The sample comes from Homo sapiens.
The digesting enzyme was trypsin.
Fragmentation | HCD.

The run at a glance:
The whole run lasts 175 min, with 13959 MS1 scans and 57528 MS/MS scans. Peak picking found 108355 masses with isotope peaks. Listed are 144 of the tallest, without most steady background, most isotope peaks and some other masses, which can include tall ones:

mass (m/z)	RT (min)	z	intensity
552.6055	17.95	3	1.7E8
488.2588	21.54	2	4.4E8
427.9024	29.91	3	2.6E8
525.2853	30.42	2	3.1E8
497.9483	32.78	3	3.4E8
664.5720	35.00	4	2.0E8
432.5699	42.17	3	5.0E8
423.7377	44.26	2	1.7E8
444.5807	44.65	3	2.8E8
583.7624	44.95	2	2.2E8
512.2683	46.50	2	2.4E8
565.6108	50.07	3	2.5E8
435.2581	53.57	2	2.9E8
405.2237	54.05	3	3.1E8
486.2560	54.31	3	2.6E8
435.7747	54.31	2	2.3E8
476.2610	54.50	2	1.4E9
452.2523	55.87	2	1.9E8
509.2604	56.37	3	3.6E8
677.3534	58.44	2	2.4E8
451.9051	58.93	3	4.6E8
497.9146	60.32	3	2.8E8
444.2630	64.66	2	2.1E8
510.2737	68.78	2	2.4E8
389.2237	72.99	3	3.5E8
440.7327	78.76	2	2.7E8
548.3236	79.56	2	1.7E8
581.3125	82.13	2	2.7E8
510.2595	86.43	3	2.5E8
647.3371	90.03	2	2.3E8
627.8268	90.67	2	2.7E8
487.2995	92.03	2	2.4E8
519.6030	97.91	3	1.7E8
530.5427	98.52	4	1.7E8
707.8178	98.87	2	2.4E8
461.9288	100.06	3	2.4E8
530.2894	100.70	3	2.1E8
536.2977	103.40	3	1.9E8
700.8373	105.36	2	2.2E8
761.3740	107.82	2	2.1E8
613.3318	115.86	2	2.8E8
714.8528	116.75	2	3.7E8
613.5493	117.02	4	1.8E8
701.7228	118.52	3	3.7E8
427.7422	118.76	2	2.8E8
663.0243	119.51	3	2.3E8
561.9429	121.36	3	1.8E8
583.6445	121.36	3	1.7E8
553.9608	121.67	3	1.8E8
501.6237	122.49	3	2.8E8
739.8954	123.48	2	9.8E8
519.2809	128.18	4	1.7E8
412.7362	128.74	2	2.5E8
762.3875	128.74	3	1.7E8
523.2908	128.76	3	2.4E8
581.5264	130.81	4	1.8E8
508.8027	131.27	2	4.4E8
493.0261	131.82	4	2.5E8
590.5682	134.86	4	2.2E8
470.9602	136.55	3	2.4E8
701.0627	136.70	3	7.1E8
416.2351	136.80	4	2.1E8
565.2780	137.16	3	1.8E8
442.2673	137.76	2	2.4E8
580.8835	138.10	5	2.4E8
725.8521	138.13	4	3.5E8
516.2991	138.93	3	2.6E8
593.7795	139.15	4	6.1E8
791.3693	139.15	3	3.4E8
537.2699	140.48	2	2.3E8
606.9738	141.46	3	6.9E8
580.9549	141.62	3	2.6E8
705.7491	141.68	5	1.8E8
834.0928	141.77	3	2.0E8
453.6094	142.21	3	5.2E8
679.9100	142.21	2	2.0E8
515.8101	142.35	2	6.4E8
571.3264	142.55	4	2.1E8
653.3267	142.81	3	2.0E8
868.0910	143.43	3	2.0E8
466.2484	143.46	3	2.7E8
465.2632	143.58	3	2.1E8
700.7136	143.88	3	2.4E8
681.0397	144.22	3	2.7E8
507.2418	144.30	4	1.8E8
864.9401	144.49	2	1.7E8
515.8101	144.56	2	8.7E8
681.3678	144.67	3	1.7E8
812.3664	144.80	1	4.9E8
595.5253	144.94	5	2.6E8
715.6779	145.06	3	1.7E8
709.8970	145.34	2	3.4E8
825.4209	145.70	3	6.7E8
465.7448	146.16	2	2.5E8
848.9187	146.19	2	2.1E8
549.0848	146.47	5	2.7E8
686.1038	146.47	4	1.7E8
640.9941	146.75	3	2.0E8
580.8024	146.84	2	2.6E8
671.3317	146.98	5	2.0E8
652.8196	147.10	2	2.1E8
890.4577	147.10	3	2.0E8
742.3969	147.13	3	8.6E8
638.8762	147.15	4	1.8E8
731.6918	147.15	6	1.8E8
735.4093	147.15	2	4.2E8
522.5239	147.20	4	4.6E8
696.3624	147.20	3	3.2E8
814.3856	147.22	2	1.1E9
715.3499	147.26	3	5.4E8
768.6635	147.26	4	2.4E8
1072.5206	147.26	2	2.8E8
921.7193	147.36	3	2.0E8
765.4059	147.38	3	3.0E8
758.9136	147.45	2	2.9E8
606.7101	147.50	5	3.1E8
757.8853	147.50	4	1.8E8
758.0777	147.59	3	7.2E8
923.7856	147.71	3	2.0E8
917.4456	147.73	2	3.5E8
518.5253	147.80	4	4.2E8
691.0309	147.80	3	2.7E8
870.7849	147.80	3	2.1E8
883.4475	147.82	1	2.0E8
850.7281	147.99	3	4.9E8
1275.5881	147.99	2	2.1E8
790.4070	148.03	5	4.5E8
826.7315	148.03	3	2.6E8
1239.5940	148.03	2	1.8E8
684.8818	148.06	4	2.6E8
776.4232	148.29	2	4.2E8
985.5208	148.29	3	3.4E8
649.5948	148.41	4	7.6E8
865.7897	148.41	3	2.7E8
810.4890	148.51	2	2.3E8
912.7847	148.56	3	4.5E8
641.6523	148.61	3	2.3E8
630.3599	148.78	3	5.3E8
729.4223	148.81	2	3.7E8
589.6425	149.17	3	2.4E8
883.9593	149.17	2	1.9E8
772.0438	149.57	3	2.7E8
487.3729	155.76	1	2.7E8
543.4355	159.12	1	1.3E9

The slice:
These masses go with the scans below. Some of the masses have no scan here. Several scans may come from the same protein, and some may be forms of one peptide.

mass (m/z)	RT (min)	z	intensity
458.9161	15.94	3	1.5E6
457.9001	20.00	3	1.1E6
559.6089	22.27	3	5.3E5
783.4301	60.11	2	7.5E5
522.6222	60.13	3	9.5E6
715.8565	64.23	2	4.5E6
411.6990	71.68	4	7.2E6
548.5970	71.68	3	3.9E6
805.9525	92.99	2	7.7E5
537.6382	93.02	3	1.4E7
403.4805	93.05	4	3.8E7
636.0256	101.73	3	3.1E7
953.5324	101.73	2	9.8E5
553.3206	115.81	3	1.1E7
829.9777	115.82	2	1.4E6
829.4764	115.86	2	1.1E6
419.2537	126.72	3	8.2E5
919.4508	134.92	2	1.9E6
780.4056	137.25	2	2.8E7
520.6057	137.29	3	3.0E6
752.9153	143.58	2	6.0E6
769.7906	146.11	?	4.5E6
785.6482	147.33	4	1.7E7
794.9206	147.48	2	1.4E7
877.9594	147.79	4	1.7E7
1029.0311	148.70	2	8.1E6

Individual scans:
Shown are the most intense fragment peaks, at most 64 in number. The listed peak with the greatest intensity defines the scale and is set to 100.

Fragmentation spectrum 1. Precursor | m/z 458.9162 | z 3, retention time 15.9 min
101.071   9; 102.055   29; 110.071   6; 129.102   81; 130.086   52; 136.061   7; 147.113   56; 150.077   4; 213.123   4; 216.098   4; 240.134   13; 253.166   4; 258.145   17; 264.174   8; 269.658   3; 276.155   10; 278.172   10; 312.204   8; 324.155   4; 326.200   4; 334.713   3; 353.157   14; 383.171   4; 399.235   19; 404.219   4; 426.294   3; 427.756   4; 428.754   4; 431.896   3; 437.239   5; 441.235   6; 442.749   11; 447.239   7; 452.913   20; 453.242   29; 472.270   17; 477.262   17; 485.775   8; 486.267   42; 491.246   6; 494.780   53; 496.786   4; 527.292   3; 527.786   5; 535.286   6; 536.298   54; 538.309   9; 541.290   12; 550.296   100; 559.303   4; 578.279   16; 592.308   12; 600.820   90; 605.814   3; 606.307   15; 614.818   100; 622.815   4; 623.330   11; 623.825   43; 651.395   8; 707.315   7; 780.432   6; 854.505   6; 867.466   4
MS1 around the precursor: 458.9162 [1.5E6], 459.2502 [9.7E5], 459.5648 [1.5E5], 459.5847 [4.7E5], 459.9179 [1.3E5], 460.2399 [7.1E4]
Proposed peptide: LRRELESSQEK (confidence 99%)
Protein: Neuron navigator 1 (NAV1, Q8NEY1)
Assigned peaks: 101.071: immonium Q; 102.055: immonium E; 129.102: y1-H2O; 130.086: y1-NH3; 147.113: y1; 216.098: internal-SQ; 253.166: b2-NH3; 258.145: y2-H2O; 269.658: b4-NH3++; 276.155: y2; 278.172: b4++; 326.200: b5-NH3++; 334.713: b5++; 399.235: b6++; 404.219: y3; 426.294: b3; 442.749: b7++; 452.913: p-H2O+++; 453.242: p-NH3+++; 477.262: b8-H2O++; 486.267: b8++; 491.246: y4; 538.309: b4-NH3; 541.290: b9-H2O++; 550.296: b9++; 578.279: y5; 605.814: b10-H2O++; 606.307: b10-NH3++; 614.818: b10++; 622.815: y10-NH3++; 651.395: b5-NH3; 707.315: y6; 780.432: b6-NH3; 867.466: b7-NH3

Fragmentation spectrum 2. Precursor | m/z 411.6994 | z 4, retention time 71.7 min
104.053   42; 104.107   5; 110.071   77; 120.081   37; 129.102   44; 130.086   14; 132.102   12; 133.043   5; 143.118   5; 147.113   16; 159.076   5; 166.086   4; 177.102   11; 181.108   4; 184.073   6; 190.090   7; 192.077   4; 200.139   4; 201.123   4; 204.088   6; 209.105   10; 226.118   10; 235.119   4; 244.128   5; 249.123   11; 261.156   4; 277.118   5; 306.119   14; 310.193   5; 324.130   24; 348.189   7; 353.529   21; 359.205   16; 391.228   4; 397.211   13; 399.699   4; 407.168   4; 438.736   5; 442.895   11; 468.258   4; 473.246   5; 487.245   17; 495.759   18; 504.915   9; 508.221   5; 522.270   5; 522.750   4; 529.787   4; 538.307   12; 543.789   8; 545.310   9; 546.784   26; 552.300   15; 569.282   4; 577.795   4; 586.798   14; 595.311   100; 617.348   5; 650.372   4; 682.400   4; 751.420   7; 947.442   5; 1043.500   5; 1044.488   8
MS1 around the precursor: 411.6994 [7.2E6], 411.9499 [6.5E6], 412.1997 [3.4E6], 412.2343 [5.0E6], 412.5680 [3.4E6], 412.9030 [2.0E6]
Proposed peptide: MDAHPPRLFAC(cam)SNK (confidence 99%)
Protein: Gelsolin (GSN, P06396)
Assigned peaks: 104.053: immonium M; 110.071: immonium H; 120.081: immonium F; 129.102: y1-H2O; 130.086: y1-NH3; 133.043: immonium C(cam); 147.113: y1; 166.086: y3-NH3++; 181.108: internal-AH-CO; 209.105: internal-AH; 235.119: internal-HP; 244.128: y2-NH3; 261.156: y2; 324.130: internal-DAH; 348.189: y3; 397.211: y10+++; 442.895: y11+++; 504.915: y13+++; 508.221: y4; 546.784: y9++; 586.798: y10-NH3++; 595.311: y10++; 682.400: internal-PPRLFA

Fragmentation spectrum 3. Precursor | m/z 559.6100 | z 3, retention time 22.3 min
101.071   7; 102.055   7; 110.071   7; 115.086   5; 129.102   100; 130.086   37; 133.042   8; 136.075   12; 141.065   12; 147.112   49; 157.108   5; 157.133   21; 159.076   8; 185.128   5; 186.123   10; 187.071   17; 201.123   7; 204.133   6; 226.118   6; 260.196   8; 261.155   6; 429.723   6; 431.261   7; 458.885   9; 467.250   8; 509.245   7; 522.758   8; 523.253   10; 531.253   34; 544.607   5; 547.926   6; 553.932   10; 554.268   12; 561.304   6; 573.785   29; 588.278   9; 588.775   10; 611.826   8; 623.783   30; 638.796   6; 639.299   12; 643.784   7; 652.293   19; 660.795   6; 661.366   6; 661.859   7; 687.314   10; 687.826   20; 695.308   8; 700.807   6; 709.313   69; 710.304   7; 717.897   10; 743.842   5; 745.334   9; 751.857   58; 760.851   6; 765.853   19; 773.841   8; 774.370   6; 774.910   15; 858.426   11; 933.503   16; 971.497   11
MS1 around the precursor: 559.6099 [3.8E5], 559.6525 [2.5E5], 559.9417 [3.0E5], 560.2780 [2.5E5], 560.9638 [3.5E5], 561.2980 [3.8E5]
Proposed peptide: RSATDLC(cam)GRNDGNLK (confidence 90%)
Protein: Mitochondrial tRNA methylthiotransferase CDK5RAP1 (CDK5RAP1, Q96SZ6)
Assigned peaks: 129.102: y1-H2O; 130.086: y1-NH3; 133.042: immonium C(cam); 141.065: internal-SA-H2O; 147.112: y1; 159.076: internal-SA; 260.196: y2; 431.261: y4; 509.245: b9++; 531.253: b5; 553.932: p-NH3+++; 554.268: p-NH3+++ isotope; 573.785: y10++; 623.783: b11++; 643.784: b12-NH3++; 652.293: b12++; 700.807: b13-NH3++; 709.313: b13++; 751.857: y14-H2O++; 760.851: y14++; 765.853: b14++

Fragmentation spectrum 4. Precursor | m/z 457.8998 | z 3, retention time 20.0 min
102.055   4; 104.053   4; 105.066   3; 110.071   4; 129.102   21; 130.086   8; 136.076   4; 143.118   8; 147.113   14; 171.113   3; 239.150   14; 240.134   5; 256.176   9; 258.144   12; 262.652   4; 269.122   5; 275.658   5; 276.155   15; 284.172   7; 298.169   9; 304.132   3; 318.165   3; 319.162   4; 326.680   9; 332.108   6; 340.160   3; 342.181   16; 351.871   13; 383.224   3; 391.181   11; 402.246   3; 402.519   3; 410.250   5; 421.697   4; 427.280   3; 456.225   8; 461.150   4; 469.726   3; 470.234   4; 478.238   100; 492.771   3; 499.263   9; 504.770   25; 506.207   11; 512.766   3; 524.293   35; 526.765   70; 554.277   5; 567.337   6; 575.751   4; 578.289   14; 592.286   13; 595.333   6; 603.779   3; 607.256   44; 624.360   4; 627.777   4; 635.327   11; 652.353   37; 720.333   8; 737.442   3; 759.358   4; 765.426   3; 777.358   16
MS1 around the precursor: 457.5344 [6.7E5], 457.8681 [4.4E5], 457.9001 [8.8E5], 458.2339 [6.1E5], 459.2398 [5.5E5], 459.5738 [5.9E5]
Proposed peptide: VRPGNAGLTDDEK (confidence 99%)
Protein: Enolase-phosphatase E1 (ENOPH1, Q9UHY7)
Assigned peaks: 102.055: immonium E; 129.102: y1-H2O; 130.086: y1-NH3; 143.118: internal-GL-CO; 147.113: y1; 171.113: internal-GL; 239.150: b2-NH3; 256.176: b2; 258.144: y2-H2O; 262.652: b5++; 269.122: internal-PGN; 276.155: y2; 298.169: b6++; 304.132: y5++; 318.165: b7-NH3++; 326.680: b7++; 332.108: internal-TDD; 340.160: internal-PGNA; 383.224: b8++; 391.181: y3; 410.250: b4; 461.150: internal-TDDE; 506.207: y4; 524.293: b5; 567.337: a6; 595.333: b6; 607.256: y5; 624.360: a7; 635.327: b7-NH3; 652.353: b7; 720.333: y6; 759.358: y7-H2O; 777.358: y7

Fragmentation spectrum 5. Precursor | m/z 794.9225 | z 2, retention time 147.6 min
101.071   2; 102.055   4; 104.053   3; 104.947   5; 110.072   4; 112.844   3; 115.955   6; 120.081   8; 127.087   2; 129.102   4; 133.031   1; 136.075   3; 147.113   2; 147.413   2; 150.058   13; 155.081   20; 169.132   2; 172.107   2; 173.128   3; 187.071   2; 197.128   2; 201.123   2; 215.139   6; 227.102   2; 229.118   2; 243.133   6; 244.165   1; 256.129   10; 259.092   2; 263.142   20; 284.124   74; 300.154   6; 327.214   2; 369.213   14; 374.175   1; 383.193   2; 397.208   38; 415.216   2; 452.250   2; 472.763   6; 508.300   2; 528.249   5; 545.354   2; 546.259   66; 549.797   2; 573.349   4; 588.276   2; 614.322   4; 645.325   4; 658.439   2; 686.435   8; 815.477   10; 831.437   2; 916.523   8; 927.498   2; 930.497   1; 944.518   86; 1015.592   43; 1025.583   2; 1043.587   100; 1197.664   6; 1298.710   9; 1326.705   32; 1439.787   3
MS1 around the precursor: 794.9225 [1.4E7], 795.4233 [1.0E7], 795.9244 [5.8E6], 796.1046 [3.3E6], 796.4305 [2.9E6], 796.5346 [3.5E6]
Proposed peptide: IGRFVIEEVPGELM (confidence 99%)
Protein: Gelsolin (GSN, P06396)
Assigned peaks: 102.055: immonium E; 104.053: immonium M; 120.081: immonium F; 127.087: internal-PG-CO; 150.058: y1; 155.081: internal-PG; 169.132: internal-VP-CO; 187.071: internal-GE; 197.128: internal-VP; 201.123: internal-EV-CO; 215.139: internal-IE-CO; 229.118: internal-EV; 243.133: internal-IE; 259.092: internal-EE; 263.142: y2; 284.124: internal-PGE; 300.154: internal-GEL; 327.214: b3; 374.175: y3-H2O; 383.193: internal-EVPG; 397.208: internal-PGEL; 472.763: b8++; 528.249: y5-H2O; 545.354: a5; 546.259: y5; 573.349: b5; 645.325: y6; 658.439: a6; 686.435: b6; 815.477: b7; 916.523: a8; 927.498: b8-NH3; 944.518: b8; 1015.592: a9; 1025.583: b9-H2O; 1043.587: b9; 1197.664: b11; 1298.710: a12; 1326.705: b12; 1439.787: b13

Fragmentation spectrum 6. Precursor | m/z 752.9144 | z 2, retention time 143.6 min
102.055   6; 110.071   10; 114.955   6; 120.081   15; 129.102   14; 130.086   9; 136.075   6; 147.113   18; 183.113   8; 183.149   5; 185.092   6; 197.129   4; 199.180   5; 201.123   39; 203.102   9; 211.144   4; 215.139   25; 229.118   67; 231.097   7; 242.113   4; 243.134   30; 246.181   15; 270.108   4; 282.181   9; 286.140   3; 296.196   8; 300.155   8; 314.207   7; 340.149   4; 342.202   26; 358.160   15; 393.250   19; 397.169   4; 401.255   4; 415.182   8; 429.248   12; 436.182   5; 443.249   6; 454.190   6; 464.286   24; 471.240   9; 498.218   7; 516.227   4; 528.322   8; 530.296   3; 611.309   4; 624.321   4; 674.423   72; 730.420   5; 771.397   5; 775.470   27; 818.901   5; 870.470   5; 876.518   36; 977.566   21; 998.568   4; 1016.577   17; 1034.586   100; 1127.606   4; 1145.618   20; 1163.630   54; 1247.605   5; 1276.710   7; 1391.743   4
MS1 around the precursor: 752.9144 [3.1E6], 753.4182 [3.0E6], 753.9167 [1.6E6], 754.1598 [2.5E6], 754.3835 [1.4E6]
Proposed peptide: LDIEGTTTPIAFVK (confidence 99%)
Protein: Enolase-phosphatase E1 (ENOPH1, Q9UHY7)
Assigned peaks: 102.055: immonium E; 120.081: immonium F; 129.102: y1-H2O; 130.086: y1-NH3; 147.113: y1; 183.149: internal-PI-CO; 185.092: internal-TT-H2O; 201.123: a2; 203.102: internal-TT; 211.144: internal-PI; 215.139: internal-IE-CO; 229.118: b2; 243.134: internal-IE; 246.181: y2; 282.181: internal-PIA; 300.155: internal-IEG; 314.207: a3; 340.149: internal-DIE-H2O; 342.202: b3; 358.160: internal-DIE; 393.250: y3; 415.182: internal-DIEG; 429.248: internal-PIAF; 443.249: a4; 464.286: y4; 471.240: b4; 611.309: b6-H2O; 674.423: y6; 775.470: y7; 876.518: y8; 977.566: y9; 1016.577: y10-H2O; 1034.586: y10; 1145.618: y11-H2O; 1163.630: y11; 1276.710: y12; 1391.743: y13

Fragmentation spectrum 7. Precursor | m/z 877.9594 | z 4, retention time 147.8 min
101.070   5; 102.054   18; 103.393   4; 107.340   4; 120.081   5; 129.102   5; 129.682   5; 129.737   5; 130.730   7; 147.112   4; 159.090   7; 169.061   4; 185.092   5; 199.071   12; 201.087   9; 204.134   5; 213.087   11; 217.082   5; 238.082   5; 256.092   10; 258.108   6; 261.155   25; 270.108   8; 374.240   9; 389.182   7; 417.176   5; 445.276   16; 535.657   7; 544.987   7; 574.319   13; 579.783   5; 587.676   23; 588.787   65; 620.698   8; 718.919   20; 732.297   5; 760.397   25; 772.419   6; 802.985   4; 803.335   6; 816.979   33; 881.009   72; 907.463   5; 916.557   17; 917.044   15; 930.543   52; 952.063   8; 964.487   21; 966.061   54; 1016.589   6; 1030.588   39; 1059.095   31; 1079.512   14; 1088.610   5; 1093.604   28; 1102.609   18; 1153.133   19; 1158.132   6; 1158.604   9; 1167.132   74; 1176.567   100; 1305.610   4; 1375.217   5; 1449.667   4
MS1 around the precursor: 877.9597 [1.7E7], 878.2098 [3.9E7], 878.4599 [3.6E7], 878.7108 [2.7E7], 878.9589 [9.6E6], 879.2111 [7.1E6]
Proposed peptide: TGAQELLRVLRAQPVQVAEGSEPDGFWEALGGK (confidence 99%)
Protein: Gelsolin (GSN, P06396)
Assigned peaks: 101.070: immonium Q; 102.054: immonium E; 120.081: immonium F; 129.102: y1-H2O; 147.112: y1; 159.090: immonium W; 185.092: internal-PD-CO; 199.071: internal-SE-H2O; 201.087: internal-AE; 204.134: y2; 213.087: internal-PD; 217.082: internal-SE; 258.108: internal-QE; 261.155: y3; 270.108: internal-PDG; 374.240: y4; 417.176: internal-PDGF; 445.276: y5; 544.987: b15+++; 574.319: y6; 579.783: y11-H2O++; 587.676: b16+++; 588.787: y11++; 620.698: b17+++; 718.919: b13++; 732.297: internal-PDGFWE; 760.397: y7; 816.979: b15++; 881.009: b16++; 907.463: y8; 930.543: b17++; 964.487: y9; 966.061: b18++; 1030.588: b19++; 1059.095: b20++; 1079.512: y10; 1093.604: b21-H2O++; 1102.609: b21++; 1158.132: b22-H2O++; 1167.132: b22++; 1176.567: y11; 1305.610: y12; 1375.217: b26++; 1449.667: y14

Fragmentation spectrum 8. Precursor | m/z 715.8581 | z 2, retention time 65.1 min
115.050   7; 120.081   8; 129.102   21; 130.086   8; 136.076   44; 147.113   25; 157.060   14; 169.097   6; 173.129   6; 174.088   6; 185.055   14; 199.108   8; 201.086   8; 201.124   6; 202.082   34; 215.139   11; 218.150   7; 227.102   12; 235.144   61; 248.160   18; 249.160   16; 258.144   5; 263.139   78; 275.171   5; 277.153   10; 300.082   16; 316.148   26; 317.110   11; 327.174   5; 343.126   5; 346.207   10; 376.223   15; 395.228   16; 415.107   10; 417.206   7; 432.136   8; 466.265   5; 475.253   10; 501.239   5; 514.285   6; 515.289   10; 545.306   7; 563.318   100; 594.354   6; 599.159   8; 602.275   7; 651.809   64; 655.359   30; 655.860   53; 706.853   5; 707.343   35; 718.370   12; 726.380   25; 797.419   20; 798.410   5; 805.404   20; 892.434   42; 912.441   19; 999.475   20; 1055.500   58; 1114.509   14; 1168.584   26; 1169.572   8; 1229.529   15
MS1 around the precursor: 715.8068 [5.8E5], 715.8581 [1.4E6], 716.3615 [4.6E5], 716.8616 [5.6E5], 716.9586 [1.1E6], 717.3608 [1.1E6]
Proposed peptide: VYIYSSGSVEAQK (confidence 99%)
Protein: Enolase-phosphatase E1 (ENOPH1, Q9UHY7)
Assigned peaks: 129.102: y1-H2O; 130.086: y1-NH3; 136.076: immonium Y; 147.113: y1; 235.144: a2; 258.144: y2-NH3; 263.139: b2; 275.171: y2; 316.148: internal-SVE; 346.207: y3; 376.223: b3; 475.253: y4; 706.853: p-H2O++; 707.343: p-NH3++; 718.370: y7; 805.404: y8; 892.434: y9; 1055.500: y10; 1168.584: y11

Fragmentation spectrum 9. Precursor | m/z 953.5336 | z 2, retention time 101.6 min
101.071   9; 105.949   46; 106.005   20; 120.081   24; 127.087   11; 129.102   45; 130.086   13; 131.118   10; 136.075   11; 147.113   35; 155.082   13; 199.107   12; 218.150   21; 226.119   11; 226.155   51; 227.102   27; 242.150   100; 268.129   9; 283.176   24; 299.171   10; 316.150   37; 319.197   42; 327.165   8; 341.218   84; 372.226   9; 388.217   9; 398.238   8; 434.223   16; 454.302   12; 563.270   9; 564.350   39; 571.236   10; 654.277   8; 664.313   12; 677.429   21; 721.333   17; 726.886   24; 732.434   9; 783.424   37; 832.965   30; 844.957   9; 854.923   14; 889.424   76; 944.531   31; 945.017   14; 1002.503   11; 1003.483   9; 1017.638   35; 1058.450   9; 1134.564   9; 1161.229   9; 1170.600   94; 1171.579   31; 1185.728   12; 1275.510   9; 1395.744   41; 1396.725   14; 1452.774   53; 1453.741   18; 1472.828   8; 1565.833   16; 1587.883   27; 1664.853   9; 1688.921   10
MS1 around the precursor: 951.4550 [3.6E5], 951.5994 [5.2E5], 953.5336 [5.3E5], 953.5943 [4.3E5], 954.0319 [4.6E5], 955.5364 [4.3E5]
Proposed peptide: LQVLGPKPALPAGTEDTAK (confidence 99%)
Protein: Gelsolin (GSN, P06396)
Assigned peaks: 101.071: immonium Q; 127.087: internal-GP-CO; 129.102: y1-H2O; 130.086: y1-NH3; 147.113: y1; 155.082: internal-GP; 218.150: y2; 226.119: internal-PAG; 226.155: internal-PK; 242.150: b2; 283.176: internal-GPK; 319.197: y3; 327.165: internal-PAGT; 341.218: b3; 398.238: internal-QVLG; 434.223: y4; 454.302: b4; 563.270: y5; 571.236: internal-PAGTED; 664.313: y6; 721.333: y7; 726.886: y15++; 783.424: y16++; 832.965: y17++; 844.957: b17++; 889.424: y9; 944.531: p-H2O++; 945.017: p-NH3++; 1002.503: y10; 1017.638: b10; 1170.600: y12; 1185.728: b12; 1395.744: y14; 1452.774: y15; 1472.828: b15; 1565.833: y16; 1587.883: b16; 1688.921: b17

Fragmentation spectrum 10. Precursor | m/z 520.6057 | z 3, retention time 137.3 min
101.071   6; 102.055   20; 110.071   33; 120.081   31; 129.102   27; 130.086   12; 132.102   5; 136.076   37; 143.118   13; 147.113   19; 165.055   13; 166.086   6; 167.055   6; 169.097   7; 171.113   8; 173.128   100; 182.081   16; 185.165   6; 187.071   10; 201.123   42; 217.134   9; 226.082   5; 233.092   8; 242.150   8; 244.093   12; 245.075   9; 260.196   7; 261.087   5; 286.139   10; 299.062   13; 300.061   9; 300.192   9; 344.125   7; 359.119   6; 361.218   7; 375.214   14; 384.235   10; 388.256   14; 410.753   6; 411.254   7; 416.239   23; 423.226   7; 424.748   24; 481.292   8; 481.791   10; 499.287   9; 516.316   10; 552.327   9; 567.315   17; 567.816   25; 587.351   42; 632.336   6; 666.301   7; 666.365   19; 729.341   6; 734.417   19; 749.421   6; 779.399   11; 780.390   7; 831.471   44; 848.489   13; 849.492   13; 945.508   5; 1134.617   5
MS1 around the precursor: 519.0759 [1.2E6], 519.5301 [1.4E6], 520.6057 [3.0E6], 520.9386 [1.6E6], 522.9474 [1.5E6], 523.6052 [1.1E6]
Proposed peptide: SLVADENPFAQGALK (confidence 99%)
Protein: Gelsolin (GSN, P06396)
Assigned peaks: 101.071: immonium Q; 102.055: immonium E; 120.081: immonium F; 129.102: y1-H2O; 130.086: y1-NH3; 143.118: internal-VA-CO; 147.113: y1; 171.113: internal-VA; 173.128: a2; 187.071: internal-AD; 201.123: b2; 226.082: internal-EN-H2O; 242.150: internal-GAL; 244.093: internal-EN; 245.075: internal-DE; 260.196: y2; 286.139: internal-VAD; 300.192: b3; 359.119: internal-DEN; 388.256: y4; 416.239: y8++; 499.287: y5-NH3; 516.316: y5; 587.351: y6; 729.341: b7; 734.417: y7; 831.471: y8; 945.508: y9

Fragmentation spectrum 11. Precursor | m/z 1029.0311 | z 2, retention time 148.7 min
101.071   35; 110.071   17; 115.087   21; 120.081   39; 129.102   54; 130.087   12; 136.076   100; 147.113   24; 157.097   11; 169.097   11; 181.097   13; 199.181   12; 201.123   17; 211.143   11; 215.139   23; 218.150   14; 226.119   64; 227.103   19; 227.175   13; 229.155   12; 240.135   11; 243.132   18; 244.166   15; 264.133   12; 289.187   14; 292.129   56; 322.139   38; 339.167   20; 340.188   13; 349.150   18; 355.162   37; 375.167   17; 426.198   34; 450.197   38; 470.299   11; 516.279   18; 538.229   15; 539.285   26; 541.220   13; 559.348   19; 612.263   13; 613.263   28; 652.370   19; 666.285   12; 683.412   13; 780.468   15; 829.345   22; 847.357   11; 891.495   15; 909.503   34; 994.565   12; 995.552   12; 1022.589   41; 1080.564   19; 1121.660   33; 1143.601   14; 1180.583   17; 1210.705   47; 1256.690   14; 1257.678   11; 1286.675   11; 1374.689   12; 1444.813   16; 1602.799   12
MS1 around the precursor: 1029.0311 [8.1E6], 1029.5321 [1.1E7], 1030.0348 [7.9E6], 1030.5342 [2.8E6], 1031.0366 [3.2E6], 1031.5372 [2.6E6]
Proposed peptide: TGYQYSFPELGAALKEIVA (confidence 70%); other (confidence 30%)
Protein: Epimerase family protein SDR39U1 (SDR39U1, Q9NRG7), if the peptide is right
Assigned peaks: 101.071: immonium Q; 120.081: immonium F; 136.076: immonium Y; 322.139: b3; 340.188: internal-PEL; 349.150: internal-GYQ; 450.197: b4; 470.299: internal-KEIV; 539.285: internal-PELGAA; 559.348: y5; 613.263: b5; 829.345: b7-H2O; 847.357: b7; 1210.705: y12; 1444.813: y14

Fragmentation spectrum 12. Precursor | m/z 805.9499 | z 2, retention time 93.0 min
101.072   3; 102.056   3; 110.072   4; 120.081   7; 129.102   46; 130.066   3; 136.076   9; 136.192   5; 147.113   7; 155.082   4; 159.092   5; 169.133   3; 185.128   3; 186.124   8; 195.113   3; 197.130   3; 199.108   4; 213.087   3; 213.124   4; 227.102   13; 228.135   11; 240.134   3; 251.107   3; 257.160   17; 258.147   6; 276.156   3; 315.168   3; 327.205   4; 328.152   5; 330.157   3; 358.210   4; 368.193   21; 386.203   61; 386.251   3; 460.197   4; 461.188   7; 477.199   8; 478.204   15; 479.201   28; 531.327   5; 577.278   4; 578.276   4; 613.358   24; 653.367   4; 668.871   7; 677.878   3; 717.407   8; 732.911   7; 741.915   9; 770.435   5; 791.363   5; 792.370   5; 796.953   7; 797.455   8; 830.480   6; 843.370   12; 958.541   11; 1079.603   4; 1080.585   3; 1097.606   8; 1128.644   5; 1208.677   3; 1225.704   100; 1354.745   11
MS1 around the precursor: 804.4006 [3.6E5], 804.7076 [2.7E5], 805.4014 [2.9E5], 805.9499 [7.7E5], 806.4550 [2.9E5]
Proposed peptide: AGKEPGLQIWRVEK (confidence 99%)
Protein: Gelsolin (GSN, P06396)
Assigned peaks: 101.072: a2; 102.056: immonium E; 129.102: y1-H2O; 147.113: y1; 155.082: internal-PG; 159.092: immonium W; 186.124: internal-GK; 199.108: internal-EP-CO; 227.102: internal-EP; 240.134: b3-NH3; 257.160: b3; 258.147: y2-H2O; 276.156: y2; 315.168: internal-GKE; 358.210: a4; 368.193: b4-H2O; 386.203: b4; 531.327: y4; 613.358: y10++; 653.367: b7; 668.871: y11-H2O++; 677.878: y11++; 717.407: y5; 732.911: b13++; 741.915: y12++; 770.435: y13++; 796.953: p-H2O++; 797.455: p-NH3++; 830.480: y6; 958.541: y7; 1080.585: b10; 1128.644: y9; 1208.677: y10-NH3; 1225.704: y10; 1354.745: y11

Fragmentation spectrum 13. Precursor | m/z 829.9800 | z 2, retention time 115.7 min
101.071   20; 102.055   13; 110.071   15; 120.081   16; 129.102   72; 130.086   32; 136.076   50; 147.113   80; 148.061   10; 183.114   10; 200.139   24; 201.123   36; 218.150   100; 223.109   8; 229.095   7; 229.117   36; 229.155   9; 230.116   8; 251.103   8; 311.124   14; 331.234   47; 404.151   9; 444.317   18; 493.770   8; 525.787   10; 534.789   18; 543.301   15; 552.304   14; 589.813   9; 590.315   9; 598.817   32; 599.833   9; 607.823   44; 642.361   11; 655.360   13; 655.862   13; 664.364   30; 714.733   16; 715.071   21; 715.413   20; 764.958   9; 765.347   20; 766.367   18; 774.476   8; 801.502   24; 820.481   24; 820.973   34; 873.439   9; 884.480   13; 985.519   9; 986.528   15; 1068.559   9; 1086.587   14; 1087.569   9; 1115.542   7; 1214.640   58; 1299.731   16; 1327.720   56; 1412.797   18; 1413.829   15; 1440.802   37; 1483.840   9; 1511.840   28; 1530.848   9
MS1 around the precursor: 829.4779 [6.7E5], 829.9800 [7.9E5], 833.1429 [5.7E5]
Proposed peptide: EVIGSRLETTQLLAK isolated at M+1 (confidence 99%)
Protein: Epimerase family protein SDR39U1 (SDR39U1, Q9NRG7)
Assigned peaks: 101.071: immonium Q; 102.055: a1; 129.102: y1-H2O; 130.086: y1-NH3; 147.113: y1; 200.139: y2-H2O; 201.123: a2; 218.150: y2; 229.117: b2; 331.234: y3; 444.317: y4; 534.789: b10-H2O++; 598.817: b11-H2O++; 607.823: b11++; 642.361: b6; 655.360: b12-H2O++; 655.862: b12-H2O++ isotope; 664.364: b12++; 715.413: y13++; 764.958: y14++; 774.476: y7; 820.481: p-H2O++; 820.973: p-NH3++; 884.480: b8; 985.519: b9; 986.528: b9 isotope; 1068.559: b10-H2O; 1086.587: b10; 1214.640: b11; 1299.731: y12-NH3; 1327.720: b12; 1412.797: y13-NH3; 1440.802: b13; 1483.840: a14; 1511.840: b14

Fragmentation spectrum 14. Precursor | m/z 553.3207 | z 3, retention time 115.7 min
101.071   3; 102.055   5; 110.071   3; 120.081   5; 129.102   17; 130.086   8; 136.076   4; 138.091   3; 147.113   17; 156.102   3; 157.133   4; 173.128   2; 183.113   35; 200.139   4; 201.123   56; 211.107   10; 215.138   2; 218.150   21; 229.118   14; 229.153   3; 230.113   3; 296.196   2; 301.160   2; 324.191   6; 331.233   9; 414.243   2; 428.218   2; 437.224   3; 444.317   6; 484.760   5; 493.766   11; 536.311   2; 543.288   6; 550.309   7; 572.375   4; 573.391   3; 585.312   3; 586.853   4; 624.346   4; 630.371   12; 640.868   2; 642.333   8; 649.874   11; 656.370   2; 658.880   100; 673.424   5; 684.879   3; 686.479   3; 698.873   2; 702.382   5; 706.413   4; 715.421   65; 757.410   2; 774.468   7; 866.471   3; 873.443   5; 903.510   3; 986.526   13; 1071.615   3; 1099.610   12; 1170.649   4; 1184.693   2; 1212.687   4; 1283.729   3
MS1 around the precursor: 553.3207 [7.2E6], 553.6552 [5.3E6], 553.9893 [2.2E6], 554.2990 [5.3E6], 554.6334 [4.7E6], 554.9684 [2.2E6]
Proposed peptide: EVIGSRLETTQLLAK (confidence 99%)
Protein: Epimerase family protein SDR39U1 (SDR39U1, Q9NRG7)
Assigned peaks: 101.071: immonium Q; 102.055: a1; 129.102: y1-H2O; 130.086: y1-NH3; 147.113: y1; 200.139: y2-H2O; 201.123: a2; 211.107: b2-H2O; 218.150: y2; 229.118: b2; 230.113: internal-TQ; 301.160: internal-GSR; 324.191: b3-H2O; 331.233: y3; 414.243: internal-IGSR; 444.317: y4; 484.760: b9-NH3++; 572.375: y5; 586.853: y10++; 624.346: b6-H2O; 630.371: y11++; 649.874: y12-H2O++; 658.880: y12++; 673.424: y6; 706.413: y13-H2O++; 715.421: y13++; 774.468: y7; 866.471: b8-H2O; 903.510: y8

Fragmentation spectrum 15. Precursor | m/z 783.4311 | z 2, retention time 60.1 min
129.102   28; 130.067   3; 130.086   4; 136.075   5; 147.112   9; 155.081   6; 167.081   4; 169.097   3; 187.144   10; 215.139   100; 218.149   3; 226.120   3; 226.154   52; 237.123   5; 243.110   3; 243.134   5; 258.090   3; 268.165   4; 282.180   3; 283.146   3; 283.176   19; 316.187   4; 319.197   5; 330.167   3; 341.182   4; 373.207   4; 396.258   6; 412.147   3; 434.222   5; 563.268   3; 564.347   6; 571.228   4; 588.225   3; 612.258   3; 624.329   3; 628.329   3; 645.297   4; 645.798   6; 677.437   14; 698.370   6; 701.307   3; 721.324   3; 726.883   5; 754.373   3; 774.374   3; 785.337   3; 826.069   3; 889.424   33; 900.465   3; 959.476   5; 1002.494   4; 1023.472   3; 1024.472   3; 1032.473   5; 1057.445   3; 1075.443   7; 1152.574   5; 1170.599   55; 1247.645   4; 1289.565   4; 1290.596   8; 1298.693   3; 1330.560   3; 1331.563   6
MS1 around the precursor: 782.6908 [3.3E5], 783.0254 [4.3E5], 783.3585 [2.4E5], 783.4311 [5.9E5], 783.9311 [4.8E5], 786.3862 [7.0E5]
Compared with scan 9, the neutral mass is about 340.20 Da lighter. Shared peaks include that scan's y3, y4, y5, y7, y9, y10, y12 and y15++. Moved by the same mass: that scan's b10 to 677.437 (b7 here).
Proposed peptide: LGPKPALPAGTEDTAK (confidence 99%)
Protein: Gelsolin (GSN, P06396)
Assigned peaks: 129.102: y1-H2O; 130.086: y1-NH3; 147.112: y1; 218.149: y2; 226.120: internal-PAG; 268.165: b3; 282.180: internal-PAL; 283.176: internal-GPK; 319.197: y3; 396.258: b4; 434.222: y4; 563.268: y5; 564.347: b6; 624.329: b13++; 677.437: b7; 698.370: y14++; 721.324: y7; 726.883: y15++; 774.374: y8-H2O; 889.424: y9; 1002.494: y10; 1152.574: y12-H2O; 1170.599: y12; 1247.645: b13; 1298.693: y13

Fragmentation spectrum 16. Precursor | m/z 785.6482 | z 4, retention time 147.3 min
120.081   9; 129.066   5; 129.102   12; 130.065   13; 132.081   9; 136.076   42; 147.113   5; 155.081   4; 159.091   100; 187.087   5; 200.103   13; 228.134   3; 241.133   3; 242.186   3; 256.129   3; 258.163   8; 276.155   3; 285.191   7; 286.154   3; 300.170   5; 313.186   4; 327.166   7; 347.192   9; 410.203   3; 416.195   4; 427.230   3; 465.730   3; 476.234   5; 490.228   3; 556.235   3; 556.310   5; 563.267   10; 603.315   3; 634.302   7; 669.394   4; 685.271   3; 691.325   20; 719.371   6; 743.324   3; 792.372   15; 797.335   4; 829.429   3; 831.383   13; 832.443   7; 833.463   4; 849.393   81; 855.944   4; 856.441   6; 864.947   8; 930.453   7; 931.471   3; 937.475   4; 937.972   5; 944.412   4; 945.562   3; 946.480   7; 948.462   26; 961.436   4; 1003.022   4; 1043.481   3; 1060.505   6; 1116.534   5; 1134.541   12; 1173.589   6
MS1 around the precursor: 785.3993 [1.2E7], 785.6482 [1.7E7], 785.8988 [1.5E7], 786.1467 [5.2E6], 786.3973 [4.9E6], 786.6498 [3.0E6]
Proposed peptide: AGALNSNDAFVLKTPSAAYLWVGTGASEAEK isolated at M+1 (confidence 99%)
Protein: Gelsolin (GSN, P06396)
Assigned peaks: 120.081: immonium F; 129.066: b2; 129.102: y1-H2O; 136.076: immonium Y; 147.113: y1; 159.091: immonium W; 200.103: b3; 228.134: internal-LN; 242.186: internal-LK; 256.129: internal-PSA; 276.155: y2; 285.191: a4; 286.154: internal-WV; 300.170: internal-LW; 313.186: b4; 327.166: internal-PSAA; 347.192: y3; 410.203: b5-NH3; 416.195: y9-H2O++; 427.230: b5; 465.730: y10-H2O++; 476.234: y4; 490.228: internal-PSAAY; 563.267: y5; 603.315: internal-PSAAYL; 634.302: y6; 691.325: y7; 743.324: b8; 792.372: y8; 797.335: b9-NH3; 829.429: b17++; 831.383: y9-H2O; 849.393: y9; 855.944: b18-H2O++; 856.441: b18-NH3++; 864.947: b18++; 930.453: y10-H2O; 937.475: b19-H2O++; 937.972: b19-NH3++; 944.412: b10-NH3; 946.480: b19++; 948.462: y10; 961.436: b10; 1003.022: b20++; 1043.481: b11-NH3; 1060.505: b11; 1116.534: y11-H2O; 1134.541: y11; 1173.589: b12

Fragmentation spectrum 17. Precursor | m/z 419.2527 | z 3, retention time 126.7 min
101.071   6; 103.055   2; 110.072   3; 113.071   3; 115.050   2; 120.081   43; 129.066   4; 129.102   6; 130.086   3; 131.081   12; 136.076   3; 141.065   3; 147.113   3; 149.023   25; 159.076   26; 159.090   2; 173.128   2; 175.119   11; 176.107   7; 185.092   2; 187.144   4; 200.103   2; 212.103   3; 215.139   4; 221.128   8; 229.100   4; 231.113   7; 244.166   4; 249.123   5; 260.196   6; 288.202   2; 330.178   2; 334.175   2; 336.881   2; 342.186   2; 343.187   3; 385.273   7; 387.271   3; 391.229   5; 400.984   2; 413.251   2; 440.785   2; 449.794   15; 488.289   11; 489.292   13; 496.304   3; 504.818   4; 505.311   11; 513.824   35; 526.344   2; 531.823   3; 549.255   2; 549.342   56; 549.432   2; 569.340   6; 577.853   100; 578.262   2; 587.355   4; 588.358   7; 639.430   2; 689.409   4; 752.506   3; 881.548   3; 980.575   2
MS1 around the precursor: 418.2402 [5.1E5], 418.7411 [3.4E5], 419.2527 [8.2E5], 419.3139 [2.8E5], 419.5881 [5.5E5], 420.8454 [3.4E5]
Proposed peptide: TGAQELLRVLR (confidence 99%)
Protein: Gelsolin (GSN, P06396)
Assigned peaks: 101.071: immonium Q; 129.066: internal-GA; 131.081: a2; 141.065: b2-H2O; 159.076: b2; 175.119: y1; 200.103: internal-AQ; 212.103: b3-H2O; 288.202: y2; 385.273: y6++; 387.271: y3; 413.251: p-H2O+++; 440.785: y7-H2O++; 449.794: y7++; 504.818: y8-H2O++; 505.311: y8-NH3++; 513.824: y8++; 526.344: y4-NH3; 549.342: y9++; 569.340: y10-NH3++; 577.853: y10++; 639.430: y5-NH3; 881.548: y7-NH3

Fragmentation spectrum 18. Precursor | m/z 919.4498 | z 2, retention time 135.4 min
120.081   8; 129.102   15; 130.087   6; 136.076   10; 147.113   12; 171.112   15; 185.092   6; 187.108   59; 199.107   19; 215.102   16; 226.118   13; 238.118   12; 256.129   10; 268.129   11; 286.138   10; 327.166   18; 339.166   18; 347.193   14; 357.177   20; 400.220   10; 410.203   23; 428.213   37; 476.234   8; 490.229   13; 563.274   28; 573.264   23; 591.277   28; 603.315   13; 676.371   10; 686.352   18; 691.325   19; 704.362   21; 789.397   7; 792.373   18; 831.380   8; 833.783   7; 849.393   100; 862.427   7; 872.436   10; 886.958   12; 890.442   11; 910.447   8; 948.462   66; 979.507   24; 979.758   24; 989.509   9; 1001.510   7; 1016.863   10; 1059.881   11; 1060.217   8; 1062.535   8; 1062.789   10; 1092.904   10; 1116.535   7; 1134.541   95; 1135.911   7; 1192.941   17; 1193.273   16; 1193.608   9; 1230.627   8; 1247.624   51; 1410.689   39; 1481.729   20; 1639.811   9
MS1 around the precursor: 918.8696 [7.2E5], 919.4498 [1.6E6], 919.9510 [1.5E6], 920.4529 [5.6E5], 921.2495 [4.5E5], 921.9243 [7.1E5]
Proposed peptide: TPSAAYLWVGTGASEAEK (confidence 99%)
Protein: Gelsolin (GSN, P06396)
Assigned peaks: 129.102: y1-H2O; 130.087: y1-NH3; 136.076: immonium Y; 147.113: y1; 171.112: a2; 185.092: internal-PS; 199.107: b2; 238.118: internal-PSA-H2O; 256.129: internal-PSA; 268.129: b3-H2O; 286.138: b3; 327.166: internal-PSAA; 339.166: b4-H2O; 347.193: y3; 357.177: b4; 400.220: a5; 410.203: b5-H2O; 428.213: b5; 476.234: y4; 490.229: internal-PSAAY; 573.264: b6-H2O; 591.277: b6; 603.315: internal-PSAAYL; 686.352: b7-H2O; 691.325: y7; 704.362: b7; 792.373: y8; 831.380: y9-H2O; 849.393: y9; 872.436: b8-H2O; 890.442: b8; 910.447: p-H2O++; 948.462: y10; 989.509: b9; 1116.535: y11-H2O; 1134.541: y11; 1247.624: y12; 1410.689: y13; 1481.729: y14

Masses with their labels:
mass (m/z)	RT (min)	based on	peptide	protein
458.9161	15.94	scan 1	LRRELESSQEK	NAV1
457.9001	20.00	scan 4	VRPGNAGLTDDEK	ENOPH1
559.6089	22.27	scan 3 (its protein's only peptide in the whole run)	RSATDLC(cam)GRNDGNLK	CDK5RAP1 (rests on one peptide)
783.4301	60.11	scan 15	LGPKPALPAGTEDTAK	GSN
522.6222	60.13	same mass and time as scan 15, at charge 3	LGPKPALPAGTEDTAK	GSN
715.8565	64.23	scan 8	VYIYSSGSVEAQK	ENOPH1
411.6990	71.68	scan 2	MDAHPPRLFAC(cam)SNK	GSN
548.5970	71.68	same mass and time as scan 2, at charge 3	MDAHPPRLFAC(cam)SNK	GSN
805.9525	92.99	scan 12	AGKEPGLQIWRVEK	GSN
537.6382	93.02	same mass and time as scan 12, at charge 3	AGKEPGLQIWRVEK	GSN
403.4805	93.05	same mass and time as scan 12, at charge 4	AGKEPGLQIWRVEK	GSN
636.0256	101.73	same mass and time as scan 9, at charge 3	LQVLGPKPALPAGTEDTAK	GSN
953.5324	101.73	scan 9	LQVLGPKPALPAGTEDTAK	GSN
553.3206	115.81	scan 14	EVIGSRLETTQLLAK	SDR39U1
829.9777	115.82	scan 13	EVIGSRLETTQLLAK isolated at M+1	SDR39U1
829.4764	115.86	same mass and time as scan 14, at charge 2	EVIGSRLETTQLLAK	SDR39U1
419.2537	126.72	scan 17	TGAQELLRVLR	GSN
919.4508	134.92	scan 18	TPSAAYLWVGTGASEAEK	GSN
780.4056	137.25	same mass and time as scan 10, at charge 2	SLVADENPFAQGALK	GSN
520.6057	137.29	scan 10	SLVADENPFAQGALK	GSN
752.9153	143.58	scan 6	LDIEGTTTPIAFVK	ENOPH1
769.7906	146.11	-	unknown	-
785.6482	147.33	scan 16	AGALNSNDAFVLKTPSAAYLWVGTGASEAEK isolated at M+1	GSN
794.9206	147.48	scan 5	IGRFVIEEVPGELM	GSN
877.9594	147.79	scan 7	TGAQELLRVLRAQPVQVAEGSEPDGFWEALGGK	GSN
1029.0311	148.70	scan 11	TGYQYSFPELGAALKEIVA (uncertain)	SDR39U1, if the peptide is right

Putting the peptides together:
- Scans 2, 5, 7, 9, 10, 12, 15, 16, 17 and 18: 10 peptides of Gelsolin (GSN, P06396). These scans cover residues 62-75, 271-289, 313-327, 585-648 and 662-689 of its 782 residues.
- Scans 4, 6 and 8: 3 peptides of Enolase-phosphatase E1 (ENOPH1, Q9UHY7). These scans cover residues 15-28, 149-161 and 231-243 of its 261 residues.